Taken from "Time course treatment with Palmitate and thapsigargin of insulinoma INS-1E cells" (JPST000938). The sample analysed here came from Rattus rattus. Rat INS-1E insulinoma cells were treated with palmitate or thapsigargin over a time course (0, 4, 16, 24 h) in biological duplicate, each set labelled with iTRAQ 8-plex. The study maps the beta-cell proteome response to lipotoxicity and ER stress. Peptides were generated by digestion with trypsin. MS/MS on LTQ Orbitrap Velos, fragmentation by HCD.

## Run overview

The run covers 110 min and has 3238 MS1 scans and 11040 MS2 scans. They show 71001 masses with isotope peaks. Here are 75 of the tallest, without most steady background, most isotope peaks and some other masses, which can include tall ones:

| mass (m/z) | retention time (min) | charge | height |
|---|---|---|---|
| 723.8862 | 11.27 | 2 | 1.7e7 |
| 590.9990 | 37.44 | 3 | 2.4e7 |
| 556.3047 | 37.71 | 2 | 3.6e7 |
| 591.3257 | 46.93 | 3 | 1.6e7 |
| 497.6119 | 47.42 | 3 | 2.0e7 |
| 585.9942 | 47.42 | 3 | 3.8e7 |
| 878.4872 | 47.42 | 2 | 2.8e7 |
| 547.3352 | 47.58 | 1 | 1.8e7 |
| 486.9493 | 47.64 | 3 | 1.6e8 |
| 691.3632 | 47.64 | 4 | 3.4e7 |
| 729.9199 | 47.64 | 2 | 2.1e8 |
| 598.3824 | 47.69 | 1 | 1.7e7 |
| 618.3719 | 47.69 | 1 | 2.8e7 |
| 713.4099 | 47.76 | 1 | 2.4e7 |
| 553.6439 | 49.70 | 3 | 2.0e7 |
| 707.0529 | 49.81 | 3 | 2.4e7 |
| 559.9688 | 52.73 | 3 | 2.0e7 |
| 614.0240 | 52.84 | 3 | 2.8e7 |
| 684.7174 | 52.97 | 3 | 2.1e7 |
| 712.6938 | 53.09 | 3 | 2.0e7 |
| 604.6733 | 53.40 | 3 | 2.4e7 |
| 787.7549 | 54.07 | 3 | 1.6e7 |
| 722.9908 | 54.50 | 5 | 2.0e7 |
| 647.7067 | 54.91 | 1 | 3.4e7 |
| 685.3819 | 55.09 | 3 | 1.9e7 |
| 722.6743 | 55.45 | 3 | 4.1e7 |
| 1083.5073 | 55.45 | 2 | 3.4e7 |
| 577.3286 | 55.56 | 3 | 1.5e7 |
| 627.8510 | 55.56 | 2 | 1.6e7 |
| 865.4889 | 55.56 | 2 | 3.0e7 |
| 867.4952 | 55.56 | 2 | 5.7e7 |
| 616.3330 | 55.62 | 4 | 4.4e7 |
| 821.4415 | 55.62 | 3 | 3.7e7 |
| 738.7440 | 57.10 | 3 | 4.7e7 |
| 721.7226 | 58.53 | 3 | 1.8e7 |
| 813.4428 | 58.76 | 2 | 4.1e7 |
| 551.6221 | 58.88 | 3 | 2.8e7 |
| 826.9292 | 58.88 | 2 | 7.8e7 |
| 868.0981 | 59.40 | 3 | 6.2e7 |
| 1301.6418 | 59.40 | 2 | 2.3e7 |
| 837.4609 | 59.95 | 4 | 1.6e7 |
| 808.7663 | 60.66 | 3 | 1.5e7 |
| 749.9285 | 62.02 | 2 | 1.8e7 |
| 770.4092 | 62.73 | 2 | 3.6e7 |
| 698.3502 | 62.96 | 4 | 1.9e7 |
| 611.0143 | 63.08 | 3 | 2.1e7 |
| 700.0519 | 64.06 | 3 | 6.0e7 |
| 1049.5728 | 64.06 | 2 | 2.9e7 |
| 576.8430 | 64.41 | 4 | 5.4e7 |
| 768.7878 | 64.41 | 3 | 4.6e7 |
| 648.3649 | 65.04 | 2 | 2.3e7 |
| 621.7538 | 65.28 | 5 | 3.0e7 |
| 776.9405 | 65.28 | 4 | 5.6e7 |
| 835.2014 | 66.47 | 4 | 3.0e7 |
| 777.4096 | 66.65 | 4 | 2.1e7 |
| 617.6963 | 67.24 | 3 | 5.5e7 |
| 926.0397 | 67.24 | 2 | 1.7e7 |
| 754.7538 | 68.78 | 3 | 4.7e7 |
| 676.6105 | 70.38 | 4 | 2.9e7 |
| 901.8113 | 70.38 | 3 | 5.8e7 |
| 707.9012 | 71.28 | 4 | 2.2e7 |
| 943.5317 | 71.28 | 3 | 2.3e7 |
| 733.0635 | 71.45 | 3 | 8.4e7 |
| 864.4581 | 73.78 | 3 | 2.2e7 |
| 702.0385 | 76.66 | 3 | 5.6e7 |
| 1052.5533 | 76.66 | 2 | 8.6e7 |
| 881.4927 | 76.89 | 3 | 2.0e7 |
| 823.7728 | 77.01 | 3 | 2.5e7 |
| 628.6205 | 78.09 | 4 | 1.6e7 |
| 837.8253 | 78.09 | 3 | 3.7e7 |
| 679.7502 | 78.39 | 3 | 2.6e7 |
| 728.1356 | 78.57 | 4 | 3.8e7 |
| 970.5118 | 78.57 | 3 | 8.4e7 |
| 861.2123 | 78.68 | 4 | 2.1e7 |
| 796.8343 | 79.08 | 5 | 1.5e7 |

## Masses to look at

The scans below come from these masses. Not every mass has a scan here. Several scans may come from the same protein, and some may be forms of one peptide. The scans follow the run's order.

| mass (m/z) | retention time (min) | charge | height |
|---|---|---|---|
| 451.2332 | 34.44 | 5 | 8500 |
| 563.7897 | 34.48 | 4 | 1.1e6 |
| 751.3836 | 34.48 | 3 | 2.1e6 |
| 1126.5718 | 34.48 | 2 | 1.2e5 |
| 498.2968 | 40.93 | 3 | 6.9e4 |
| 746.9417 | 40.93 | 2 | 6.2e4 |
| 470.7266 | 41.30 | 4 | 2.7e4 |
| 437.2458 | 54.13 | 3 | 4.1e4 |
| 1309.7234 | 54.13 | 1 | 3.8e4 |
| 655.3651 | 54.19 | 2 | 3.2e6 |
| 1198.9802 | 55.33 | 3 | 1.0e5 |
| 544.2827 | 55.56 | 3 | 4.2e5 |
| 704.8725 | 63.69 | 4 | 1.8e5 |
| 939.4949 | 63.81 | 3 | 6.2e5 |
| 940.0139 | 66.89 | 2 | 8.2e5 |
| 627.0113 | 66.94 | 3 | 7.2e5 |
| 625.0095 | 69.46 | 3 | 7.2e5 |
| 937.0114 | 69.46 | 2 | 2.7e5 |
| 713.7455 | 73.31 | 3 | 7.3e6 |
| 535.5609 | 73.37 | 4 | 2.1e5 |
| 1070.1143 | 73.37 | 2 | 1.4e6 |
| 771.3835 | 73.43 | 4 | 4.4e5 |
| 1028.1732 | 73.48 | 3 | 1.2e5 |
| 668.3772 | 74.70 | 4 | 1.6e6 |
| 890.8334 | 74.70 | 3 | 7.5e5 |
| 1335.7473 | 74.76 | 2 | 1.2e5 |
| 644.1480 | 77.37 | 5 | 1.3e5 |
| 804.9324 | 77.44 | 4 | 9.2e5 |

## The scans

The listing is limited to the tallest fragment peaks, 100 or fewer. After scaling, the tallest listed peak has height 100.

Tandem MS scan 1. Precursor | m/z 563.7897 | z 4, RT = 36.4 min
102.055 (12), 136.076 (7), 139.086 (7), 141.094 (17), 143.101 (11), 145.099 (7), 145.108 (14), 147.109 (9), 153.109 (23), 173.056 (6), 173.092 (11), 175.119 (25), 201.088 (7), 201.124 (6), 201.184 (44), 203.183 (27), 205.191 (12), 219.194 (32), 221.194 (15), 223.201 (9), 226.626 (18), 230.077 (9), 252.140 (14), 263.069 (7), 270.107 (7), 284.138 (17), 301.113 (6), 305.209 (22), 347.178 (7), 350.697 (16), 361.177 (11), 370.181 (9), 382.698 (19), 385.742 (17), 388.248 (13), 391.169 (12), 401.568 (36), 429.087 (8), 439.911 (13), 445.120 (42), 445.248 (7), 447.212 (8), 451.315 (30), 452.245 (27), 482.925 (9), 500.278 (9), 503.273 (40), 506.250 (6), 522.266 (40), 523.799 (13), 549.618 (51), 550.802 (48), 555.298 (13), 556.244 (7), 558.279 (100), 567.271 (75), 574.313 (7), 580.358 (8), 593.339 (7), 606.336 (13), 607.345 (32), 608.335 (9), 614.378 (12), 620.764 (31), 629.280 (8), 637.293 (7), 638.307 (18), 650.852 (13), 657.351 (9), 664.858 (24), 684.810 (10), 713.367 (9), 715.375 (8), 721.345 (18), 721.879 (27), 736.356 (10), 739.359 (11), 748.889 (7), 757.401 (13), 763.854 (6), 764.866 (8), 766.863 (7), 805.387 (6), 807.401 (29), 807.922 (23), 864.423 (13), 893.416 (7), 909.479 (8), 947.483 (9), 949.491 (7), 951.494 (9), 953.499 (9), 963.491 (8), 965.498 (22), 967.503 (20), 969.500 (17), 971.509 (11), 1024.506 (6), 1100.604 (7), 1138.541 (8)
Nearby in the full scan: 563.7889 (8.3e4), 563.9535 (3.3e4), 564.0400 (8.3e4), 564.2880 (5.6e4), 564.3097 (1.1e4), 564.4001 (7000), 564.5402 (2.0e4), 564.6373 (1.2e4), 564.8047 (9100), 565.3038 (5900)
Peptide: [iTRAQ8plex]-M[Oxidation]DATANDITNDRYK[iTRAQ8plex] (prob. 99%)
Fragment matches: {"567.271": "b2", "550.802": "y6++", "503.273": "b2-CH4SO", "607.345": "y7++", "451.315": "y1", "721.879": "y9++", "452.245": "b1", "664.858": "y8++", "807.922": "y11++", "305.209": "tag ion", "721.345": "b4-H2O", "638.307": "b3", "385.742": "y3++", "757.401": "y10++", "614.378": "y2", "739.359": "b4", "713.367": "y9-NH3++", "500.278": "y5++", "574.313": "b3-CH4SO", "748.889": "y10-NH3++", "136.076": "Y immonium", "1100.604": "y6", "301.113": "internal AND"}

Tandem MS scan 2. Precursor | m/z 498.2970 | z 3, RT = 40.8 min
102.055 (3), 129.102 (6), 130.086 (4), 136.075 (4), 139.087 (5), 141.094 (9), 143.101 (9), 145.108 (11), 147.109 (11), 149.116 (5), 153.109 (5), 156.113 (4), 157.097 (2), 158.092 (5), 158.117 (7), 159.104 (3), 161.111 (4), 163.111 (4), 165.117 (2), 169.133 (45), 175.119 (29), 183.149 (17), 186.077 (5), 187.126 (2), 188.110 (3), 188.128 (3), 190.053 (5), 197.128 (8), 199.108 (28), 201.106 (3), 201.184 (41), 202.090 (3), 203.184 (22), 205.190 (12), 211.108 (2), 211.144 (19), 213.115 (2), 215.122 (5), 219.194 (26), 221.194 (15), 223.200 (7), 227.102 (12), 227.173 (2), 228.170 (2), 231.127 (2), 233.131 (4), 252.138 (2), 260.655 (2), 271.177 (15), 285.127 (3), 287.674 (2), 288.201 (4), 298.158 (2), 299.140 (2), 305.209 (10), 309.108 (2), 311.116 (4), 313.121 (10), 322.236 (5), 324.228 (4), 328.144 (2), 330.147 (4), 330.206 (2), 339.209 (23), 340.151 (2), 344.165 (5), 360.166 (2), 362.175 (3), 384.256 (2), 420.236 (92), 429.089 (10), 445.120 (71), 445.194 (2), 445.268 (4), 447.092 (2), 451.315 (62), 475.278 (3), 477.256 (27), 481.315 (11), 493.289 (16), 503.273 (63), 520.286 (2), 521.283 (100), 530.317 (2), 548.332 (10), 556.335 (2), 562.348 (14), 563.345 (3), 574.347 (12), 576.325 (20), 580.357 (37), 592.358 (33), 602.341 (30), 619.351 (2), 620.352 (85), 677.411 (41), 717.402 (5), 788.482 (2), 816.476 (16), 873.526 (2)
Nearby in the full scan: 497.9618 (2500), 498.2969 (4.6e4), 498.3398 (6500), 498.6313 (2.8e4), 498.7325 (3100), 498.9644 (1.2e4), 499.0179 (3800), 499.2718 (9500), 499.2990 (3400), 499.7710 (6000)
Peptide: [iTRAQ8plex]-DTVPVPEK[iTRAQ8plex] (prob. 99%)
Fragment matches: {"521.283": "b2", "420.236": "b1", "620.352": "b3", "503.273": "b2-H2O", "451.315": "y1", "169.133": "internal VP-CO", "677.411": "y3", "580.357": "y2", "592.358": "a3", "602.341": "b3-H2O", "199.108": "internal PE-CO", "339.209": "y3++", "816.476": "b5", "493.289": "a2", "562.348": "y2-H2O", "227.102": "internal PE", "305.209": "tag ion", "197.128": "internal VP", "717.402": "b4", "102.055": "E immonium", "563.345": "y2-H2O M+1", "788.482": "a5", "330.206": "y3-H2O++", "873.526": "y5"}

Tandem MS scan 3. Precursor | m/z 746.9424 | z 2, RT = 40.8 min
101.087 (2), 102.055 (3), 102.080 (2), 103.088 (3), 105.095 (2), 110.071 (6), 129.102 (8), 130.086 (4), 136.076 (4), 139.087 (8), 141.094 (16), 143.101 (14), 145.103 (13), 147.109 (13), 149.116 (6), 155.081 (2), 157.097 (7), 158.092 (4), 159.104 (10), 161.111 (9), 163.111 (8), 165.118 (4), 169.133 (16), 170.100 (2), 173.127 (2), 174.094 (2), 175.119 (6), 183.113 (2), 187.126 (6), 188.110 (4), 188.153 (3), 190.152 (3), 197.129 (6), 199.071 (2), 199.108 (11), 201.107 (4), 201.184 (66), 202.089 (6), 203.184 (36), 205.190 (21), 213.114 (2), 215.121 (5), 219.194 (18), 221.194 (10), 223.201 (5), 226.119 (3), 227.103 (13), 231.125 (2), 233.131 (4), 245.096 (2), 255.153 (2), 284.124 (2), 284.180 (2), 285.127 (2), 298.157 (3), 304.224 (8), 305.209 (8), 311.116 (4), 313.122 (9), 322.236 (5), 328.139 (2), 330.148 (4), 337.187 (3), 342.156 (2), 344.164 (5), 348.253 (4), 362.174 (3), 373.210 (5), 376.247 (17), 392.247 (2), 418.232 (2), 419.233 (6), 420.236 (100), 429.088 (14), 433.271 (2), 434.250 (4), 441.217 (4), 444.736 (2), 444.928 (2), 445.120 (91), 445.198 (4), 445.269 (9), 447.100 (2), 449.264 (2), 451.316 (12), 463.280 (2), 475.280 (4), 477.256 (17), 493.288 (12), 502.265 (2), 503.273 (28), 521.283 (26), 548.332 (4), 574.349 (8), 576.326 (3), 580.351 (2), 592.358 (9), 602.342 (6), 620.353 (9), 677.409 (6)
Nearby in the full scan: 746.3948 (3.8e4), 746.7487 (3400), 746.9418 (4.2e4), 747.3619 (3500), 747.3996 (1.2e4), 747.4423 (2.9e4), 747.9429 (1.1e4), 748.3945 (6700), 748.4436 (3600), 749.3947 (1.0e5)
Same neutral mass as scan 2, at another charge and at about the same time. Recurring here: scan 2's b1, b2, b3, y1, y2 and y3.
Peptide: [iTRAQ8plex]-DTVPVPEK[iTRAQ8plex] (prob. 99%)
Fragment matches: {"420.236": "b1", "503.273": "b2-H2O", "521.283": "b2", "493.288": "a2", "451.316": "y1", "620.353": "b3", "592.358": "a3", "305.209": "tag ion", "677.409": "y3", "602.342": "b3-H2O", "102.055": "E immonium", "580.351": "y2", "392.247": "a1"}

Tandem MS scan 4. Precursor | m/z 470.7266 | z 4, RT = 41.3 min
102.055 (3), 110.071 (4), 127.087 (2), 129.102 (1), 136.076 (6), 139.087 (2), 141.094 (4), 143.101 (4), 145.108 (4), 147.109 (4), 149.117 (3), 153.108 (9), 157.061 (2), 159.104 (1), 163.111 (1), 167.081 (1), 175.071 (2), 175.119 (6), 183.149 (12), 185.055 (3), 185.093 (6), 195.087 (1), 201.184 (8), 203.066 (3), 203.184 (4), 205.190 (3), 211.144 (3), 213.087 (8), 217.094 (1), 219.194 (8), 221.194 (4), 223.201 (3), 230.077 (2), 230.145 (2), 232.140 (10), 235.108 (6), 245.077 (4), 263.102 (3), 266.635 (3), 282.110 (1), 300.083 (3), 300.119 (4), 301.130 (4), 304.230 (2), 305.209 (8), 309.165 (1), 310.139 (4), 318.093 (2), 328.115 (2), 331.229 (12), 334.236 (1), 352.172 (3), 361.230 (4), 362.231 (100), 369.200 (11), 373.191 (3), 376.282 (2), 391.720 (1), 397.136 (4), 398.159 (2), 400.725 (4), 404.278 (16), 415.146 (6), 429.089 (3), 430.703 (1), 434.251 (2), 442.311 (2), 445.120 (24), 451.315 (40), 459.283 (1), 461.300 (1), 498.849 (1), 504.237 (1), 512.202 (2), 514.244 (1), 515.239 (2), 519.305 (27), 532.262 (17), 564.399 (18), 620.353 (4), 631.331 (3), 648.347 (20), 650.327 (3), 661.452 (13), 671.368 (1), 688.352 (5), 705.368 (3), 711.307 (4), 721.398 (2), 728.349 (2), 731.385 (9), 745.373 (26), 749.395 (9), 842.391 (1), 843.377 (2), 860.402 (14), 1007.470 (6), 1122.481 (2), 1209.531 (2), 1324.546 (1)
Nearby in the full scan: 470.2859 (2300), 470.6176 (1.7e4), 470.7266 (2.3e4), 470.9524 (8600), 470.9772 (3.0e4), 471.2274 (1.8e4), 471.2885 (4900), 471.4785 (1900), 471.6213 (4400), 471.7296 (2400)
Peptide: [iTRAQ8plex]-GPPDSDFDGGVYHGR (prob. 99%)
Fragment matches: {"362.231": "b1", "745.373": "y7", "532.262": "y4", "860.402": "y8", "369.200": "y3", "232.140": "y2", "305.209": "tag ion", "415.146": "internal PDSD", "175.119": "y1", "136.076": "Y immonium", "1007.470": "y9", "688.352": "y6", "110.071": "H immonium", "711.307": "y13++", "300.119": "internal PDS", "310.139": "internal PPD", "352.172": "y3-NH3", "300.083": "internal DSD-H2O", "373.191": "y7++", "631.331": "y5", "266.635": "y4++", "318.093": "internal DSD", "1209.531": "y11", "515.239": "y4-NH3", "728.349": "y7-NH3", "512.202": "internal PPDSD", "230.077": "internal DGG", "843.377": "y8-NH3", "514.244": "y4-H2O", "1324.546": "y12", "459.283": "b2", "671.368": "b4", "282.110": "internal PDS-H2O", "504.237": "y9++", "334.236": "a1", "842.391": "y8-H2O", "430.703": "y8++"}

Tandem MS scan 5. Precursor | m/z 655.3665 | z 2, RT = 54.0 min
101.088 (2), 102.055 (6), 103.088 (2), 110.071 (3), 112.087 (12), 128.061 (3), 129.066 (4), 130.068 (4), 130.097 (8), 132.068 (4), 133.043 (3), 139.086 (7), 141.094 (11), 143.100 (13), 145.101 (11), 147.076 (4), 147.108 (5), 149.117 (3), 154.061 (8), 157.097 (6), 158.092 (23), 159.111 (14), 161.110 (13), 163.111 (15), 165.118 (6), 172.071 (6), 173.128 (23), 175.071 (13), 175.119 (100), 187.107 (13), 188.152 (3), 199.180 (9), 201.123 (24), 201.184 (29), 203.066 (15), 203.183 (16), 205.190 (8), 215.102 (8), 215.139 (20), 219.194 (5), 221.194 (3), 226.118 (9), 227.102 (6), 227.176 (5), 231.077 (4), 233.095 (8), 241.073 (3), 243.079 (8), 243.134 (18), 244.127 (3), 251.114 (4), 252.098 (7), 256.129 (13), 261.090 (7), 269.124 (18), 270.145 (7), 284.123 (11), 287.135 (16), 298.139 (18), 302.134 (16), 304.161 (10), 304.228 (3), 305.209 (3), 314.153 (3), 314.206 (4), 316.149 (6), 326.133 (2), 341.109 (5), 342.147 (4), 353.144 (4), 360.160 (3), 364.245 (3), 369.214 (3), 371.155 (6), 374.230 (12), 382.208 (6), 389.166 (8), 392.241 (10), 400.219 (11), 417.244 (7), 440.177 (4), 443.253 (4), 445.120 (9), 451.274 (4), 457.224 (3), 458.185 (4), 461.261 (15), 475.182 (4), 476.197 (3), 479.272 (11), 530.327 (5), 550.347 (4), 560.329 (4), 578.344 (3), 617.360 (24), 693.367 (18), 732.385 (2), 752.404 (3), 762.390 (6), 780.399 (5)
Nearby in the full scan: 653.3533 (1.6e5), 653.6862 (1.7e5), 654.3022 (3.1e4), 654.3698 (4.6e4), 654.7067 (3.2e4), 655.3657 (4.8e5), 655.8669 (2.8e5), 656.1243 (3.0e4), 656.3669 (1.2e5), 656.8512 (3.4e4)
Peptide: [iTRAQ8plex]-SSVDSLLER (prob. 99%)
Fragment matches: {"175.119": "y1", "617.360": "y5", "158.092": "y1-NH3", "693.367": "b4", "298.139": "internal DSL-H2O", "287.135": "y2-NH3", "302.134": "internal SVD", "461.261": "b2-H2O", "112.087": "R-NH3 immonium", "284.123": "internal SVD-H2O", "479.272": "b2", "400.219": "y3-NH3", "392.241": "b1", "304.161": "y2", "389.166": "internal SVDS", "417.244": "y3", "102.055": "E immonium", "316.149": "internal DSL", "762.390": "b5-H2O", "780.399": "b5", "530.327": "y4", "314.206": "internal SLL", "550.347": "a3", "443.253": "internal SLLE", "451.274": "a2", "560.329": "b3-H2O", "578.344": "b3", "305.209": "tag ion", "752.404": "a5", "364.245": "a1", "732.385": "y6"}

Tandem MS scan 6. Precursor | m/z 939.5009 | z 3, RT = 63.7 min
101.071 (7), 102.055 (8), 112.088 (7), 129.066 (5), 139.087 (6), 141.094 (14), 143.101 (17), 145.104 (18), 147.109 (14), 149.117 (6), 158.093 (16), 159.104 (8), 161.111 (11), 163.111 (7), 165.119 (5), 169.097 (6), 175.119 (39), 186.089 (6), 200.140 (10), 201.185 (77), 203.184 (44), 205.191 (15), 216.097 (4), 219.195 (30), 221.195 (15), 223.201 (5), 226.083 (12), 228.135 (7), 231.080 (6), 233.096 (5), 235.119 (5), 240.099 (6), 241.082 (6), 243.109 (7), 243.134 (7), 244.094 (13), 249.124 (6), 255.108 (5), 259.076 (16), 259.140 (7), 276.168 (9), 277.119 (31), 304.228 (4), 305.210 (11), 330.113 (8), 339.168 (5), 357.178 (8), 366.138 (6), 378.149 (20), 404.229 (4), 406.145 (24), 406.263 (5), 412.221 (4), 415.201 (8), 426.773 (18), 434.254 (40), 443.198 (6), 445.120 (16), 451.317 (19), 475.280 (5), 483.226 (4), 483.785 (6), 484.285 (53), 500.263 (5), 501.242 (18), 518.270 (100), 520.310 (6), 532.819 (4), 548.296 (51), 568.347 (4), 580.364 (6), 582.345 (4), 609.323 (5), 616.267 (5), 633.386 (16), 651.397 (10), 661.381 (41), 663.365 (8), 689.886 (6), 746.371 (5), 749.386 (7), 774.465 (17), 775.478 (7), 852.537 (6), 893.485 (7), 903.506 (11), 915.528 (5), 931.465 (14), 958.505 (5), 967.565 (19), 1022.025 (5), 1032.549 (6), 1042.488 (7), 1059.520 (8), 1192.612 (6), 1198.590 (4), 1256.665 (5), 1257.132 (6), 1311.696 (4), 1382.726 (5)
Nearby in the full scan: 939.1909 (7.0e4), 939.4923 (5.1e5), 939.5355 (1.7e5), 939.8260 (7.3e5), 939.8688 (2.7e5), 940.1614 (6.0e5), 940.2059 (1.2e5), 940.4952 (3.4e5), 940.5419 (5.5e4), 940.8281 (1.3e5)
Peptide: [iTRAQ8plex]-ENLLEEQGSIALRQGQIDNQTR (prob. 99%)
Fragment matches: {"518.270": "y4", "548.296": "b2", "661.381": "b3", "434.254": "b1", "175.119": "y1", "501.242": "y4-NH3", "774.465": "b4", "633.386": "a3", "158.093": "y1-NH3", "931.465": "y8", "903.506": "b5", "305.210": "tag ion", "276.168": "y2", "357.178": "internal QID", "1059.520": "y9", "102.055": "E immonium", "775.478": "b4 M+1", "259.140": "y2-NH3", "1042.488": "y9-NH3", "101.071": "Q immonium", "112.088": "R-NH3 immonium", "520.310": "a2", "1032.549": "b6", "746.371": "y6", "1382.726": "y12-NH3", "1022.025": "y18++", "406.263": "a1", "616.267": "y5-NH3", "500.263": "y4-H2O", "1198.590": "y10-NH3", "404.229": "y3", "1311.696": "y11-NH3"}

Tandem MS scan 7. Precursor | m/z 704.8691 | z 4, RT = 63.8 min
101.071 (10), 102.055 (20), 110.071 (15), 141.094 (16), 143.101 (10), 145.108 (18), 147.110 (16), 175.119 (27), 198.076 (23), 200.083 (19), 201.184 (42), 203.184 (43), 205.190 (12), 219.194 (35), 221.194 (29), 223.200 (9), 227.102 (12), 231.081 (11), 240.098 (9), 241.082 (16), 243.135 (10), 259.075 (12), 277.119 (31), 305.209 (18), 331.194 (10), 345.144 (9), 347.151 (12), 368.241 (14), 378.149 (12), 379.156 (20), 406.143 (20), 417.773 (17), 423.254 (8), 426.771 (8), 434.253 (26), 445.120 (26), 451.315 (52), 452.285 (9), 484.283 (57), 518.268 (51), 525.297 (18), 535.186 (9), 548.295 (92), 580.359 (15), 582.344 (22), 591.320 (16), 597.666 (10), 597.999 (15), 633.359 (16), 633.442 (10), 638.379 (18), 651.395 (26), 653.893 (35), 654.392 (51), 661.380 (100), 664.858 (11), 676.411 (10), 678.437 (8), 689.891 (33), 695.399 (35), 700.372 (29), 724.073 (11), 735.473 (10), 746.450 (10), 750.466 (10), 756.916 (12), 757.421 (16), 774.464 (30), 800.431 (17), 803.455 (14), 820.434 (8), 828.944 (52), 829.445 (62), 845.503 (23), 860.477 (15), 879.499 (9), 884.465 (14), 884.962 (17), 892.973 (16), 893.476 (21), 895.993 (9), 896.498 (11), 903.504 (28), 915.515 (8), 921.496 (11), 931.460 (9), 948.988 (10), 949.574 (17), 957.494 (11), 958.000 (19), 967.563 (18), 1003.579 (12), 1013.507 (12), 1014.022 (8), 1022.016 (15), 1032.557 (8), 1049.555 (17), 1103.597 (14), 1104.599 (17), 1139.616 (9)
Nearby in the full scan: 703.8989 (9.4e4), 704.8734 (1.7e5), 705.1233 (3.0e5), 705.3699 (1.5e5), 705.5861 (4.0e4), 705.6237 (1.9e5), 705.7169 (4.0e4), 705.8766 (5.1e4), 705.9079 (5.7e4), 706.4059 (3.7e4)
Same neutral mass as scan 6, in a different charge state and at about the same time. Recurring here: scan 6's b3, b4, b5, b6, y1, y4, y8 and y18++.
Peptide: [iTRAQ8plex]-ENLLEEQGSIALRQGQIDNQTR (prob. 90%)
Fragment matches: {"661.380": "b3", "548.295": "b2", "829.445": "y15++ M+1", "828.944": "y15++", "518.268": "y4", "774.464": "b4", "700.372": "y12++", "903.504": "b5", "175.119": "y1", "434.253": "b1", "893.476": "y16++ M+1", "102.055": "E immonium", "958.000": "y17++ M+1", "305.209": "tag ion", "884.962": "y16-NH3++ M+1", "800.431": "y14++", "757.421": "y13++ M+1", "892.973": "y16++", "1022.016": "y18++", "884.465": "y16-NH3++", "756.916": "y13++", "1013.507": "y18-NH3++", "957.494": "y17++", "664.858": "y11++", "101.071": "Q immonium", "948.988": "y17-NH3++", "879.499": "b13++", "931.460": "y8", "820.434": "y15-NH3++", "1014.022": "y18-NH3++ M+1", "1032.557": "b6"}

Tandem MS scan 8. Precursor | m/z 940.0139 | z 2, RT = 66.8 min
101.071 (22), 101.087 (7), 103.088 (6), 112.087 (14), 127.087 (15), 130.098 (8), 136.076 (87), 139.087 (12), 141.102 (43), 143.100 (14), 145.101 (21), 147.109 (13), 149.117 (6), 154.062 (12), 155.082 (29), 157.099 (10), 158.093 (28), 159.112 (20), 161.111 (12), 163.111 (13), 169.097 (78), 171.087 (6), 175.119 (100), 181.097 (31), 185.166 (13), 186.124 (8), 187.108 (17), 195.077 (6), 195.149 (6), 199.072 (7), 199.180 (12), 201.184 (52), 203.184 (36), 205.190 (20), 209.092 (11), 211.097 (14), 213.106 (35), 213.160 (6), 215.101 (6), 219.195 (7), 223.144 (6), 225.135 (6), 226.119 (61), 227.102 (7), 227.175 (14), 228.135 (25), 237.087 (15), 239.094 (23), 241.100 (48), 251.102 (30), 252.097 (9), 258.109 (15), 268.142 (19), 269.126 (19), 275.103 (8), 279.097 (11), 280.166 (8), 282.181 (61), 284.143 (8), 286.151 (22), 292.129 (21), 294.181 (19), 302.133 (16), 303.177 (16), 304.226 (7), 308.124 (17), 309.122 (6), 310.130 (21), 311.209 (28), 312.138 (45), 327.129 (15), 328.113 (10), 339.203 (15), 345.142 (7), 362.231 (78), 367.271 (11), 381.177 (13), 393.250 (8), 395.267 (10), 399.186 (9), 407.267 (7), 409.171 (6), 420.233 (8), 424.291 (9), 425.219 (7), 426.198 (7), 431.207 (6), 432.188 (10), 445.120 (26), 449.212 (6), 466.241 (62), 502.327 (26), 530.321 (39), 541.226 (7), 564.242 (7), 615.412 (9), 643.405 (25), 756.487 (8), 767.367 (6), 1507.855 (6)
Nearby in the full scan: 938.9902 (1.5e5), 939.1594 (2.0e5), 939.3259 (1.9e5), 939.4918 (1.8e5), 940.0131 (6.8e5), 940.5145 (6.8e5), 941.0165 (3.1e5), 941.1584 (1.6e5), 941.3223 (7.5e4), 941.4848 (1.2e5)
Peptide: [iTRAQ8plex]-GPALLVQESVDYQR (prob. 99%)
Fragment matches: {"175.119": "y1", "136.076": "Y immonium", "362.231": "b1", "466.241": "y3", "282.181": "internal PAL", "530.321": "b3", "158.093": "y1-NH3", "502.327": "a3", "643.405": "b4", "286.151": "y2-NH3", "101.071": "Q immonium", "303.177": "y2", "302.133": "internal SVD", "327.129": "internal QES-H2O", "112.087": "R-NH3 immonium", "395.267": "internal PALL", "615.412": "a4", "756.487": "b5", "564.242": "y4-NH3", "345.142": "internal QES", "449.212": "y3-NH3", "767.367": "y6"}

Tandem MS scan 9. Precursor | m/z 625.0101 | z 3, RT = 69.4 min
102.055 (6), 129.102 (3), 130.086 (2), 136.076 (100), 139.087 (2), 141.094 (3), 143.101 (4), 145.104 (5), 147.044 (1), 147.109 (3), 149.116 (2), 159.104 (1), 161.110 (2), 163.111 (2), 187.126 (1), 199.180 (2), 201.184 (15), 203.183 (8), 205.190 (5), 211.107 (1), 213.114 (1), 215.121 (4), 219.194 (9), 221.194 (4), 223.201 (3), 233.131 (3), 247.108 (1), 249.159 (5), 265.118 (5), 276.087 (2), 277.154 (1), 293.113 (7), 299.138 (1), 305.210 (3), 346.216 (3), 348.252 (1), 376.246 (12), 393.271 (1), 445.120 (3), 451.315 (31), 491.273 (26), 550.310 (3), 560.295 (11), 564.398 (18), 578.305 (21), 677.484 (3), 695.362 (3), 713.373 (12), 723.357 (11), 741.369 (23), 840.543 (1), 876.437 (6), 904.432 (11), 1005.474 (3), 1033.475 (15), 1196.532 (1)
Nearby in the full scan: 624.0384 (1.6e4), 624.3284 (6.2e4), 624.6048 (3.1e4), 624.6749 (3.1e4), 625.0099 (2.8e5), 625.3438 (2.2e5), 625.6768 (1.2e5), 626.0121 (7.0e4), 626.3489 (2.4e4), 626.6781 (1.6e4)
Peptide: [iTRAQ8plex]-ADSYYEYLLK[iTRAQ8plex] (prob. 99%)
Fragment matches: {"136.076": "Y immonium", "451.315": "y1", "491.273": "b2", "741.369": "b4", "578.305": "b3", "564.398": "y2", "1033.475": "b6", "376.246": "b1", "713.373": "a4", "904.432": "b5", "560.295": "b3-H2O", "723.357": "b4-H2O", "293.113": "internal YE", "102.055": "E immonium", "876.437": "a5", "249.159": "internal YL-CO", "265.118": "internal YE-CO", "677.484": "y3", "305.210": "tag ion", "1005.474": "a6", "550.310": "a3", "1196.532": "b7", "277.154": "internal YL", "840.543": "y4", "348.252": "a1"}

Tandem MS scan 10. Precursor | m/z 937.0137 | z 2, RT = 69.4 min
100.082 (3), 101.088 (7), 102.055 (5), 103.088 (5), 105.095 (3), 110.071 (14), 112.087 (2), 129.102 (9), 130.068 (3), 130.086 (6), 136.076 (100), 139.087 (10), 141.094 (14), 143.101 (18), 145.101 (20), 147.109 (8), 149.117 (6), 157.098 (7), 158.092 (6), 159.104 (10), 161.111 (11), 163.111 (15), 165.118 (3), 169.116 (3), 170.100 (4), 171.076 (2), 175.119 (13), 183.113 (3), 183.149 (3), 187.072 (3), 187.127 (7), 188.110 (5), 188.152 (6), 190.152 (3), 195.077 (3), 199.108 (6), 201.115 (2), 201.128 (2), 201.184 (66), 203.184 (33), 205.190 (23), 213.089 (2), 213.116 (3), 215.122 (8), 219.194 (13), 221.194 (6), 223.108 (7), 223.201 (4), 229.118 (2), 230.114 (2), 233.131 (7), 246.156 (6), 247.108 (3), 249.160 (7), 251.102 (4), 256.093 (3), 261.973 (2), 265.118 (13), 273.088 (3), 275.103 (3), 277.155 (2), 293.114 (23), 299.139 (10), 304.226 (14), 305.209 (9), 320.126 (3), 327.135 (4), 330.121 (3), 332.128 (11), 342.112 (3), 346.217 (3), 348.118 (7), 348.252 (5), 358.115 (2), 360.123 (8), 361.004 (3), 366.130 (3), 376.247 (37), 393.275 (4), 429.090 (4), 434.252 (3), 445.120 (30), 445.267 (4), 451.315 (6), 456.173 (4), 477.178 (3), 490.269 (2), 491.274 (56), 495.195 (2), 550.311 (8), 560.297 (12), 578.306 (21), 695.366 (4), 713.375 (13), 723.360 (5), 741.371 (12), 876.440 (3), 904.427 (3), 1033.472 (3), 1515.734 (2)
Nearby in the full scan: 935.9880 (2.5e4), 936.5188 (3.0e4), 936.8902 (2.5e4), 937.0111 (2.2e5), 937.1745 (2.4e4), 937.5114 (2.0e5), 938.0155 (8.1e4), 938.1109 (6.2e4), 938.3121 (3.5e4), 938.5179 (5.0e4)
The same neutral mass as scan 9, at another charge and at about the same time. Shared peaks include that scan's b1, b2, b3, b4, b5, b6 and y1.
Peptide: [iTRAQ8plex]-ADSYYEYLLK[iTRAQ8plex] (prob. 99%)
Fragment matches: {"136.076": "Y immonium", "491.274": "b2", "376.247": "b1", "578.306": "b3", "713.375": "a4", "560.297": "b3-H2O", "741.371": "b4", "305.209": "tag ion", "550.311": "a3", "348.118": "internal DSY-H2O", "451.315": "y1", "723.360": "b4-H2O", "348.252": "a1", "102.055": "E immonium", "456.173": "internal YYE", "876.440": "a5", "904.427": "b5", "1033.472": "b6", "366.130": "internal DSY"}

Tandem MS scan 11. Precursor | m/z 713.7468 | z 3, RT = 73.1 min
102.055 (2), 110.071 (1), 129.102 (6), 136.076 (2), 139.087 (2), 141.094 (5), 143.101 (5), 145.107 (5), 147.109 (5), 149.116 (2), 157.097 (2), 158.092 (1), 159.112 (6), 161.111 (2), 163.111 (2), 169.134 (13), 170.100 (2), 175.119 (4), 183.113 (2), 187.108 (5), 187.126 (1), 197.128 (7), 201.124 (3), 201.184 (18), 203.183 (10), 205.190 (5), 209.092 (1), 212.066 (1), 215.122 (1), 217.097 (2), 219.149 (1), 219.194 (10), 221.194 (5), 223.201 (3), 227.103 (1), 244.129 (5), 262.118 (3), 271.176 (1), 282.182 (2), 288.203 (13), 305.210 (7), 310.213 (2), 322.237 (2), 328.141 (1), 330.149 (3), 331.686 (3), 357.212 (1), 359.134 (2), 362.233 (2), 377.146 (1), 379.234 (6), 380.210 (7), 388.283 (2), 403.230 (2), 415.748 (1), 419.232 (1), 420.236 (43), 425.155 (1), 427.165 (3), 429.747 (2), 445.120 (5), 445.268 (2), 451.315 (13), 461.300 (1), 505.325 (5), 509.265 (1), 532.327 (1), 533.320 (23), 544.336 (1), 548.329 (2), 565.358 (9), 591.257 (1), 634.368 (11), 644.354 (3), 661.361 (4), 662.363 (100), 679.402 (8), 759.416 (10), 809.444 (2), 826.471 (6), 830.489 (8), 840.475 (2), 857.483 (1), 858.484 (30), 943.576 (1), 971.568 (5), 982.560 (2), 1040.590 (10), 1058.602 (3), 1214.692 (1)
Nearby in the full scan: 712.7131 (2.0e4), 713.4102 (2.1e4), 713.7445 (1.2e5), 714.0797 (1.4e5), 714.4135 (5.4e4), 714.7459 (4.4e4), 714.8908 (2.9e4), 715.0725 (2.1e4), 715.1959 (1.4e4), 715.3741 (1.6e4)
Peptide: [iTRAQ8plex]-DLEPVLSVGVFNNK[iTRAQ8plex] (prob. 99%)
Fragment matches: {"662.363": "b3", "420.236": "b1", "858.484": "b5", "533.320": "b2", "169.134": "internal PV-CO", "451.315": "y1", "634.368": "a3", "759.416": "b4", "1040.590": "b7-H2O", "565.358": "y2", "679.402": "y3", "830.489": "a5", "197.128": "internal PV", "305.210": "tag ion", "159.112": "internal SV-CO", "129.102": "internal VG-CO", "826.471": "y4", "971.568": "b6", "244.129": "internal SVG", "505.325": "a2", "187.108": "internal SV", "262.118": "internal FN", "1058.602": "b7", "201.124": "internal LS", "644.354": "b3-H2O", "982.560": "y6", "157.097": "internal VG", "183.113": "internal LS-H2O", "102.055": "E immonium", "809.444": "y4-NH3", "403.230": "internal VGVF", "840.475": "b5-H2O", "548.329": "y2-NH3", "310.213": "internal PVL", "227.103": "internal EP", "943.576": "a6", "1214.692": "b9", "357.212": "internal LSVG", "209.092": "internal EP-H2O"}

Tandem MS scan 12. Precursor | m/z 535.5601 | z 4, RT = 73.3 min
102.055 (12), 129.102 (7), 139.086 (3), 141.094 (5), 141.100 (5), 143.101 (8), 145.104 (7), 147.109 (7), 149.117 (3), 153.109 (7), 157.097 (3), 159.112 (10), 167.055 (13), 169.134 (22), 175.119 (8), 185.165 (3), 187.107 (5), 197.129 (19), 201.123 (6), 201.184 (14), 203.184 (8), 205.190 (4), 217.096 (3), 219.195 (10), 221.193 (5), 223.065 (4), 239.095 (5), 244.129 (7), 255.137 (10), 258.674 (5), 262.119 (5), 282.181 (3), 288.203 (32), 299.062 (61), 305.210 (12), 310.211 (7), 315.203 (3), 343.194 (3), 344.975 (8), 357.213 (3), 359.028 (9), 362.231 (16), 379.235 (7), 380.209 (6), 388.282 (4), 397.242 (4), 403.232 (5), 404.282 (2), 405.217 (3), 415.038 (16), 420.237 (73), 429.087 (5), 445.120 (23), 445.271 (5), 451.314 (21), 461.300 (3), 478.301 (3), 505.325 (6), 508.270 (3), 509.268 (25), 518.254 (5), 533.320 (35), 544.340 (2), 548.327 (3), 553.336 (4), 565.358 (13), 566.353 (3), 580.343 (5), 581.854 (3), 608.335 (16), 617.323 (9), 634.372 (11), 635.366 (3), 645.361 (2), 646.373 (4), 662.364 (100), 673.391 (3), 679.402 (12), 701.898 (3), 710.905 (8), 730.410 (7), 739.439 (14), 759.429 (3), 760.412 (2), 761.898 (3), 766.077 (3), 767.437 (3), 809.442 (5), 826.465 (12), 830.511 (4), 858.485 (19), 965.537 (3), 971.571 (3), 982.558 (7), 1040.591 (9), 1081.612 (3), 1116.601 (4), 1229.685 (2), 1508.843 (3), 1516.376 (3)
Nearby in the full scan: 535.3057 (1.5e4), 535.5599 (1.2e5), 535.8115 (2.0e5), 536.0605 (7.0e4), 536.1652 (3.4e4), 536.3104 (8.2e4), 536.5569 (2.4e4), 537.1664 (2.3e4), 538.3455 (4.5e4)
Same neutral mass as scan 11, at another charge and at about the same time. Shared peaks include that scan's b4, b5, b6, y1, y2, y3, y4 and y6.
Peptide: [iTRAQ8plex]-DLEPVLSVGVFNNK[iTRAQ8plex] (prob. 99%)
Fragment matches: {"662.364": "b3", "420.237": "b1", "533.320": "b2", "451.314": "y1", "858.485": "b5", "739.439": "y11++", "565.358": "y2", "826.465": "y4", "102.055": "E immonium", "679.402": "y3", "305.210": "tag ion", "634.372": "a3", "1040.591": "b7-H2O", "982.558": "y6", "244.129": "internal SVG", "310.211": "internal PVL", "505.325": "a2", "809.442": "y4-NH3", "403.232": "internal VGVF", "553.336": "internal PVLSVG", "397.242": "internal PVLS", "343.194": "internal SVGV", "971.571": "b6", "357.213": "internal LSVG", "548.327": "y2-NH3", "635.366": "a3 M+1", "566.353": "y2 M+1", "759.429": "b4", "965.537": "y6-NH3", "1081.612": "y7"}

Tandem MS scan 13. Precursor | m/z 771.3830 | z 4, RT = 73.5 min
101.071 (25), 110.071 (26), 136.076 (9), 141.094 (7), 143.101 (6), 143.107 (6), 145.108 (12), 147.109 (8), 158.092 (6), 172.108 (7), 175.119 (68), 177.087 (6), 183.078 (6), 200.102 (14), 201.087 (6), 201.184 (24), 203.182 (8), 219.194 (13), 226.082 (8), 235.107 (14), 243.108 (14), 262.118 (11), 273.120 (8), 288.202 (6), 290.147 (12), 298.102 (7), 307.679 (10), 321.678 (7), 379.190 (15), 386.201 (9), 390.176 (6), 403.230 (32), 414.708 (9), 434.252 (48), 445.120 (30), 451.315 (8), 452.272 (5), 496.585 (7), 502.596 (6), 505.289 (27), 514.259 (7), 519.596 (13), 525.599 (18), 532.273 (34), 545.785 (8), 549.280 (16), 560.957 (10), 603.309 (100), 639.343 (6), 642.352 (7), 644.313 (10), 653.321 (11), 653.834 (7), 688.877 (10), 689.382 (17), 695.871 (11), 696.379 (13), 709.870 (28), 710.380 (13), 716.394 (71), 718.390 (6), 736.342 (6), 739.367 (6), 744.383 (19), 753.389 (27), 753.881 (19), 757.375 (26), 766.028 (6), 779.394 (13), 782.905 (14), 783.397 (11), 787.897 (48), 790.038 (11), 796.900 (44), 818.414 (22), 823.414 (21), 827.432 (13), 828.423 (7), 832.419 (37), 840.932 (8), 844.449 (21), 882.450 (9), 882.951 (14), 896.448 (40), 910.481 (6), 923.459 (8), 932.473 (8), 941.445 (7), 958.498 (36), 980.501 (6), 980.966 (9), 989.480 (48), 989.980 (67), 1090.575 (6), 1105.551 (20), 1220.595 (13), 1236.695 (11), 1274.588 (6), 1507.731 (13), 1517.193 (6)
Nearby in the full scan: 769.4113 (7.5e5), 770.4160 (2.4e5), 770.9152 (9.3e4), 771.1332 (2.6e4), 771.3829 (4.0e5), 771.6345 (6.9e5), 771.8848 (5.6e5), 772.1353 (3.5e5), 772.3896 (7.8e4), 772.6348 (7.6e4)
Peptide: [iTRAQ8plex]-EAHDAFRSSLSSAQADFNQLAELDR (prob. 99%)
Fragment matches: {"603.309": "y5", "716.394": "y6", "175.119": "y1", "989.980": "b16++ M+1", "434.252": "b1", "787.897": "b12-H2O++", "989.480": "b16++", "796.900": "b12++", "896.448": "b14++", "832.419": "b13++", "958.498": "y8", "532.273": "y4", "403.230": "y3", "709.870": "b10++", "753.389": "b11++", "505.289": "b2", "110.071": "H immonium", "757.375": "b4", "101.071": "Q immonium", "844.449": "y7", "823.414": "b13-H2O++", "1105.551": "y9", "744.383": "b11-H2O++", "753.881": "b11++ M+1", "379.190": "b4++", "243.108": "internal NQ", "200.102": "internal AQ", "710.380": "b10++ M+1", "1220.595": "y10", "290.147": "y2", "262.118": "internal FN", "653.321": "b9++", "644.313": "b9-H2O++", "414.708": "b5++", "980.966": "b16-NH3++", "386.201": "y3-NH3", "923.459": "b15-NH3++", "273.120": "y2-NH3", "828.423": "b5", "172.108": "internal AQ-CO", "321.678": "b3++", "514.259": "y4-H2O", "642.352": "b3", "502.596": "b11+++", "201.087": "internal AE", "739.367": "b4-H2O", "1274.588": "y11-NH3", "183.078": "internal AE-H2O", "390.176": "internal FNQ", "158.092": "y1-NH3"}

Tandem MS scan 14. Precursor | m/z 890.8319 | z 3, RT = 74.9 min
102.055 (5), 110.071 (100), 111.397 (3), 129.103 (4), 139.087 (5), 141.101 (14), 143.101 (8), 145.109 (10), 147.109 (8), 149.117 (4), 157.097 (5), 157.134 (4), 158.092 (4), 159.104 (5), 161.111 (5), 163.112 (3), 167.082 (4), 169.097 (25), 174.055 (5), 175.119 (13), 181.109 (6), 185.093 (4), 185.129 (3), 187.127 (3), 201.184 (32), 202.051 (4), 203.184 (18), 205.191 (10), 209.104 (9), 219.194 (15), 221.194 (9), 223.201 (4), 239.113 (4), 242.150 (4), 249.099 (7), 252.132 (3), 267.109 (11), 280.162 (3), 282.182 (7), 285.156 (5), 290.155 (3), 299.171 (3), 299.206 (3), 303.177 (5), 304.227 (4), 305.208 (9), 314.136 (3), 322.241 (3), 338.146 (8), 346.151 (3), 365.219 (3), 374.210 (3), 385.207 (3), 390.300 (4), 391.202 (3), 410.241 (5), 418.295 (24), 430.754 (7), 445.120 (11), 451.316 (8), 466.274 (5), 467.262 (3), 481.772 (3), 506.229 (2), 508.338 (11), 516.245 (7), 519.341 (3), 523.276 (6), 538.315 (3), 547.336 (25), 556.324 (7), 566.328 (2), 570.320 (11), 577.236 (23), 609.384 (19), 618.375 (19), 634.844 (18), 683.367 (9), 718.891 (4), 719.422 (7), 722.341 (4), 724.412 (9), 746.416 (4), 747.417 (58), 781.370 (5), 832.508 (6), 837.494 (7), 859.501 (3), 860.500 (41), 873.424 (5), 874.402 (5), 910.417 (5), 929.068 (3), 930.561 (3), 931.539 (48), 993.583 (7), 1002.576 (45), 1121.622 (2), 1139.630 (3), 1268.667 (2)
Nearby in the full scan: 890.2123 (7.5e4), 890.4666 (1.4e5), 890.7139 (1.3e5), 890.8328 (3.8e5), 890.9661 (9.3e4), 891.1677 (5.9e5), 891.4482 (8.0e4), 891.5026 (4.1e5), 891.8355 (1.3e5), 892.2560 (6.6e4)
Peptide: [iTRAQ8plex]-LEAELAAHEPAIQGVLDTGK[iTRAQ8plex] (prob. 99%)
Fragment matches: {"110.071": "H immonium", "747.417": "b4", "931.539": "b6", "1002.576": "b7", "860.500": "b5", "547.336": "b2", "169.097": "internal PA", "418.295": "b1", "609.384": "y3", "618.375": "b3", "634.844": "b9++", "141.101": "internal PA-CO", "570.320": "b8++", "508.338": "y2", "267.109": "internal HE", "683.367": "b10++", "724.412": "y4", "305.208": "tag ion", "209.104": "internal AH", "338.146": "internal AHE", "451.316": "y1", "993.583": "y7", "282.182": "internal PAI", "719.422": "a4", "837.494": "y5", "249.099": "internal HE-H2O", "181.109": "internal AH-CO", "832.508": "a5", "285.156": "internal QGV", "410.241": "y5-H2O++", "157.097": "internal GV", "102.055": "E immonium", "242.150": "internal IQ", "157.134": "internal LA-CO", "239.113": "internal HE-CO", "390.300": "a1", "718.891": "b11++", "129.103": "internal GV-CO", "299.171": "internal IQG", "1139.630": "b8", "519.341": "a2", "467.262": "internal PAIQG", "385.207": "internal AELA", "185.129": "internal LA", "566.328": "internal PAIQGV", "1268.667": "b9"}

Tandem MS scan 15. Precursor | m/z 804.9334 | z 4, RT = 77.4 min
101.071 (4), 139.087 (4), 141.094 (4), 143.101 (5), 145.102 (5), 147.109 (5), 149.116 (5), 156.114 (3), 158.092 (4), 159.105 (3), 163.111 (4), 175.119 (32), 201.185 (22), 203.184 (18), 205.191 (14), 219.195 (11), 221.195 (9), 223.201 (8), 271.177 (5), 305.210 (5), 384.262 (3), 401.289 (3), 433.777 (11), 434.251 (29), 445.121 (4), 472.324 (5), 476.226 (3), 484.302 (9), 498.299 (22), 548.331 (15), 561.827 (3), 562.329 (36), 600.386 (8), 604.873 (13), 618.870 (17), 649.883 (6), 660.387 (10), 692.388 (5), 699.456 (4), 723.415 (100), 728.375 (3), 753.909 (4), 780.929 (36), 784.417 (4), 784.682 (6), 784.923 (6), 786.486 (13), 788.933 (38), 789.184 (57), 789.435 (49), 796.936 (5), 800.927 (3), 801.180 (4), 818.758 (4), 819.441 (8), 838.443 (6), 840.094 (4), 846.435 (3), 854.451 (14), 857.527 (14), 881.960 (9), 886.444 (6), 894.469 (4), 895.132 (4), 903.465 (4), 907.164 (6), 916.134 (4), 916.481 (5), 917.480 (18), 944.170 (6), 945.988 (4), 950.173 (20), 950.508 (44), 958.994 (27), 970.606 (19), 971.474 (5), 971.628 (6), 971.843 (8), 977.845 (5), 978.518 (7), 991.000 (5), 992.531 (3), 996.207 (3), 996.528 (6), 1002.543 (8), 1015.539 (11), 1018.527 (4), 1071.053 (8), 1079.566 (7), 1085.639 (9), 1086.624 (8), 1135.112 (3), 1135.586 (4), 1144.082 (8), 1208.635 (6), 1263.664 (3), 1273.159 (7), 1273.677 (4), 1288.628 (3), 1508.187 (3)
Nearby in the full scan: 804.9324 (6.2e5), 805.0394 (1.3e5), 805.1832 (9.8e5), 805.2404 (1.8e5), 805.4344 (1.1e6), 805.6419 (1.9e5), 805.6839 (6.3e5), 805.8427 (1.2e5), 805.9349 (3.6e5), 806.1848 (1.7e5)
Peptide: [iTRAQ8plex]-EK[iTRAQ8plex]EQLM[Oxidation]ASDDFGRDLASVQALLR (prob. 99%)
Fragment matches: {"723.415": "y13++", "789.184": "p-CH4SO++++ M+1", "789.435": "p-CH4SO++++ M+2", "788.933": "p-CH4SO++++", "562.329": "b4++", "780.929": "y14++", "175.119": "y1", "434.251": "b1", "958.994": "y18-CH4SO++", "498.299": "b3++", "970.606": "y9", "917.480": "y17++", "618.870": "b5++", "857.527": "y8", "786.486": "y7", "433.777": "b2++", "1085.639": "y10", "881.960": "y16++", "600.386": "y5", "886.444": "b10++", "838.443": "y15++", "649.883": "y12++", "472.324": "y4", "692.388": "b6++", "305.210": "tag ion", "271.177": "y2-NH3", "991.000": "y18++", "158.092": "y1-NH3", "840.094": "b17+++", "699.456": "y6", "101.071": "Q immonium", "384.262": "y3-NH3", "401.289": "y3", "476.226": "internal DFGR"}

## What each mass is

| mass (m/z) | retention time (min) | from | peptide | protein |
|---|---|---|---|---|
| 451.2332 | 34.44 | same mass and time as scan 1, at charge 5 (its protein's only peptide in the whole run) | [iTRAQ8plex]-M[Oxidation]DATANDITNDRYK[iTRAQ8plex] | Pdia4 (rests on one peptide) |
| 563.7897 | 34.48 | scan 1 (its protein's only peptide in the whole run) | [iTRAQ8plex]-M[Oxidation]DATANDITNDRYK[iTRAQ8plex] | Pdia4 (rests on one peptide) |
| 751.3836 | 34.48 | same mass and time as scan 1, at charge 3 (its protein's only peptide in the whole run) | [iTRAQ8plex]-M[Oxidation]DATANDITNDRYK[iTRAQ8plex] | Pdia4 (rests on one peptide) |
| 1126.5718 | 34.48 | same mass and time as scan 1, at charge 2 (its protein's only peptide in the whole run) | [iTRAQ8plex]-M[Oxidation]DATANDITNDRYK[iTRAQ8plex] | Pdia4 (rests on one peptide) |
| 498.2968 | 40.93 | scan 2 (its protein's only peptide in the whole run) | [iTRAQ8plex]-DTVPVPEK[iTRAQ8plex] | Cmss1 (rests on one peptide) |
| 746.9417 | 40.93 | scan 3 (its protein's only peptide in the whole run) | [iTRAQ8plex]-DTVPVPEK[iTRAQ8plex] | Cmss1 (rests on one peptide) |
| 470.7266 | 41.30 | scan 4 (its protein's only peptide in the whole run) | [iTRAQ8plex]-GPPDSDFDGGVYHGR | Ube2j1 (rests on one peptide) |
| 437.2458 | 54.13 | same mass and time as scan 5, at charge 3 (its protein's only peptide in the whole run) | [iTRAQ8plex]-SSVDSLLER | Hexd (rests on one peptide) |
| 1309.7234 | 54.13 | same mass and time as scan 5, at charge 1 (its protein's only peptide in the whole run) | [iTRAQ8plex]-SSVDSLLER | Hexd (rests on one peptide) |
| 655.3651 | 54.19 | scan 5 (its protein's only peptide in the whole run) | [iTRAQ8plex]-SSVDSLLER | Hexd (rests on one peptide) |
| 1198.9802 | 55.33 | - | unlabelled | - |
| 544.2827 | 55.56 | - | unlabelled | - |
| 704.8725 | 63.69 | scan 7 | [iTRAQ8plex]-ENLLEEQGSIALRQGQIDNQTR | Sptan1 |
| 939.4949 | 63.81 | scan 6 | [iTRAQ8plex]-ENLLEEQGSIALRQGQIDNQTR | Sptan1 |
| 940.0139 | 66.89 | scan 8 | [iTRAQ8plex]-GPALLVQESVDYQR | Sphkap |
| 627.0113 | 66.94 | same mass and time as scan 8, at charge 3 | [iTRAQ8plex]-GPALLVQESVDYQR | Sphkap |
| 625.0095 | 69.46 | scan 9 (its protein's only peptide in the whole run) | [iTRAQ8plex]-ADSYYEYLLK[iTRAQ8plex] | Man1b1 (rests on one peptide) |
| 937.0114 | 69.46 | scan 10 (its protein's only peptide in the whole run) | [iTRAQ8plex]-ADSYYEYLLK[iTRAQ8plex] | Man1b1 (rests on one peptide) |
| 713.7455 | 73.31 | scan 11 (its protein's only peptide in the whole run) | [iTRAQ8plex]-DLEPVLSVGVFNNK[iTRAQ8plex] | Tor1b (rests on one peptide) |
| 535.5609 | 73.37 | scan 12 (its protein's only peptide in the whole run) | [iTRAQ8plex]-DLEPVLSVGVFNNK[iTRAQ8plex] | Tor1b (rests on one peptide) |
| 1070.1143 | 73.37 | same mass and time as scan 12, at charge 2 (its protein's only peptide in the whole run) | [iTRAQ8plex]-DLEPVLSVGVFNNK[iTRAQ8plex] | Tor1b (rests on one peptide) |
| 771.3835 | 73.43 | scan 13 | [iTRAQ8plex]-EAHDAFRSSLSSAQADFNQLAELDR | Sptan1 |
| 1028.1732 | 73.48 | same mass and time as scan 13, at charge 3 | [iTRAQ8plex]-EAHDAFRSSLSSAQADFNQLAELDR | Sptan1 |
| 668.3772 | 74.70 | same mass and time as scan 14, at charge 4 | [iTRAQ8plex]-LEAELAAHEPAIQGVLDTGK[iTRAQ8plex] | Sptan1 |
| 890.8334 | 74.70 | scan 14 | [iTRAQ8plex]-LEAELAAHEPAIQGVLDTGK[iTRAQ8plex] | Sptan1 |
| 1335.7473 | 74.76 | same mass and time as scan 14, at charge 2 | [iTRAQ8plex]-LEAELAAHEPAIQGVLDTGK[iTRAQ8plex] | Sptan1 |
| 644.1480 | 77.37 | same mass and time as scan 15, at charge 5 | [iTRAQ8plex]-EK[iTRAQ8plex]EQLM[Oxidation]ASDDFGRDLASVQALLR | Sptan1 |
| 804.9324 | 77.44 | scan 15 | [iTRAQ8plex]-EK[iTRAQ8plex]EQLM[Oxidation]ASDDFGRDLASVQALLR | Sptan1 |

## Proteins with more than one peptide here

- Scans 6, 7, 13, 14 and 15: 4 peptides of Spectrin alpha chain, non-erythrocytic 1 (Sptan1, P16086, Rattus norvegicus). These scans cover residues 273-295, 1033-1054, 1809-1828 and 2131-2155 of its 2472 residues.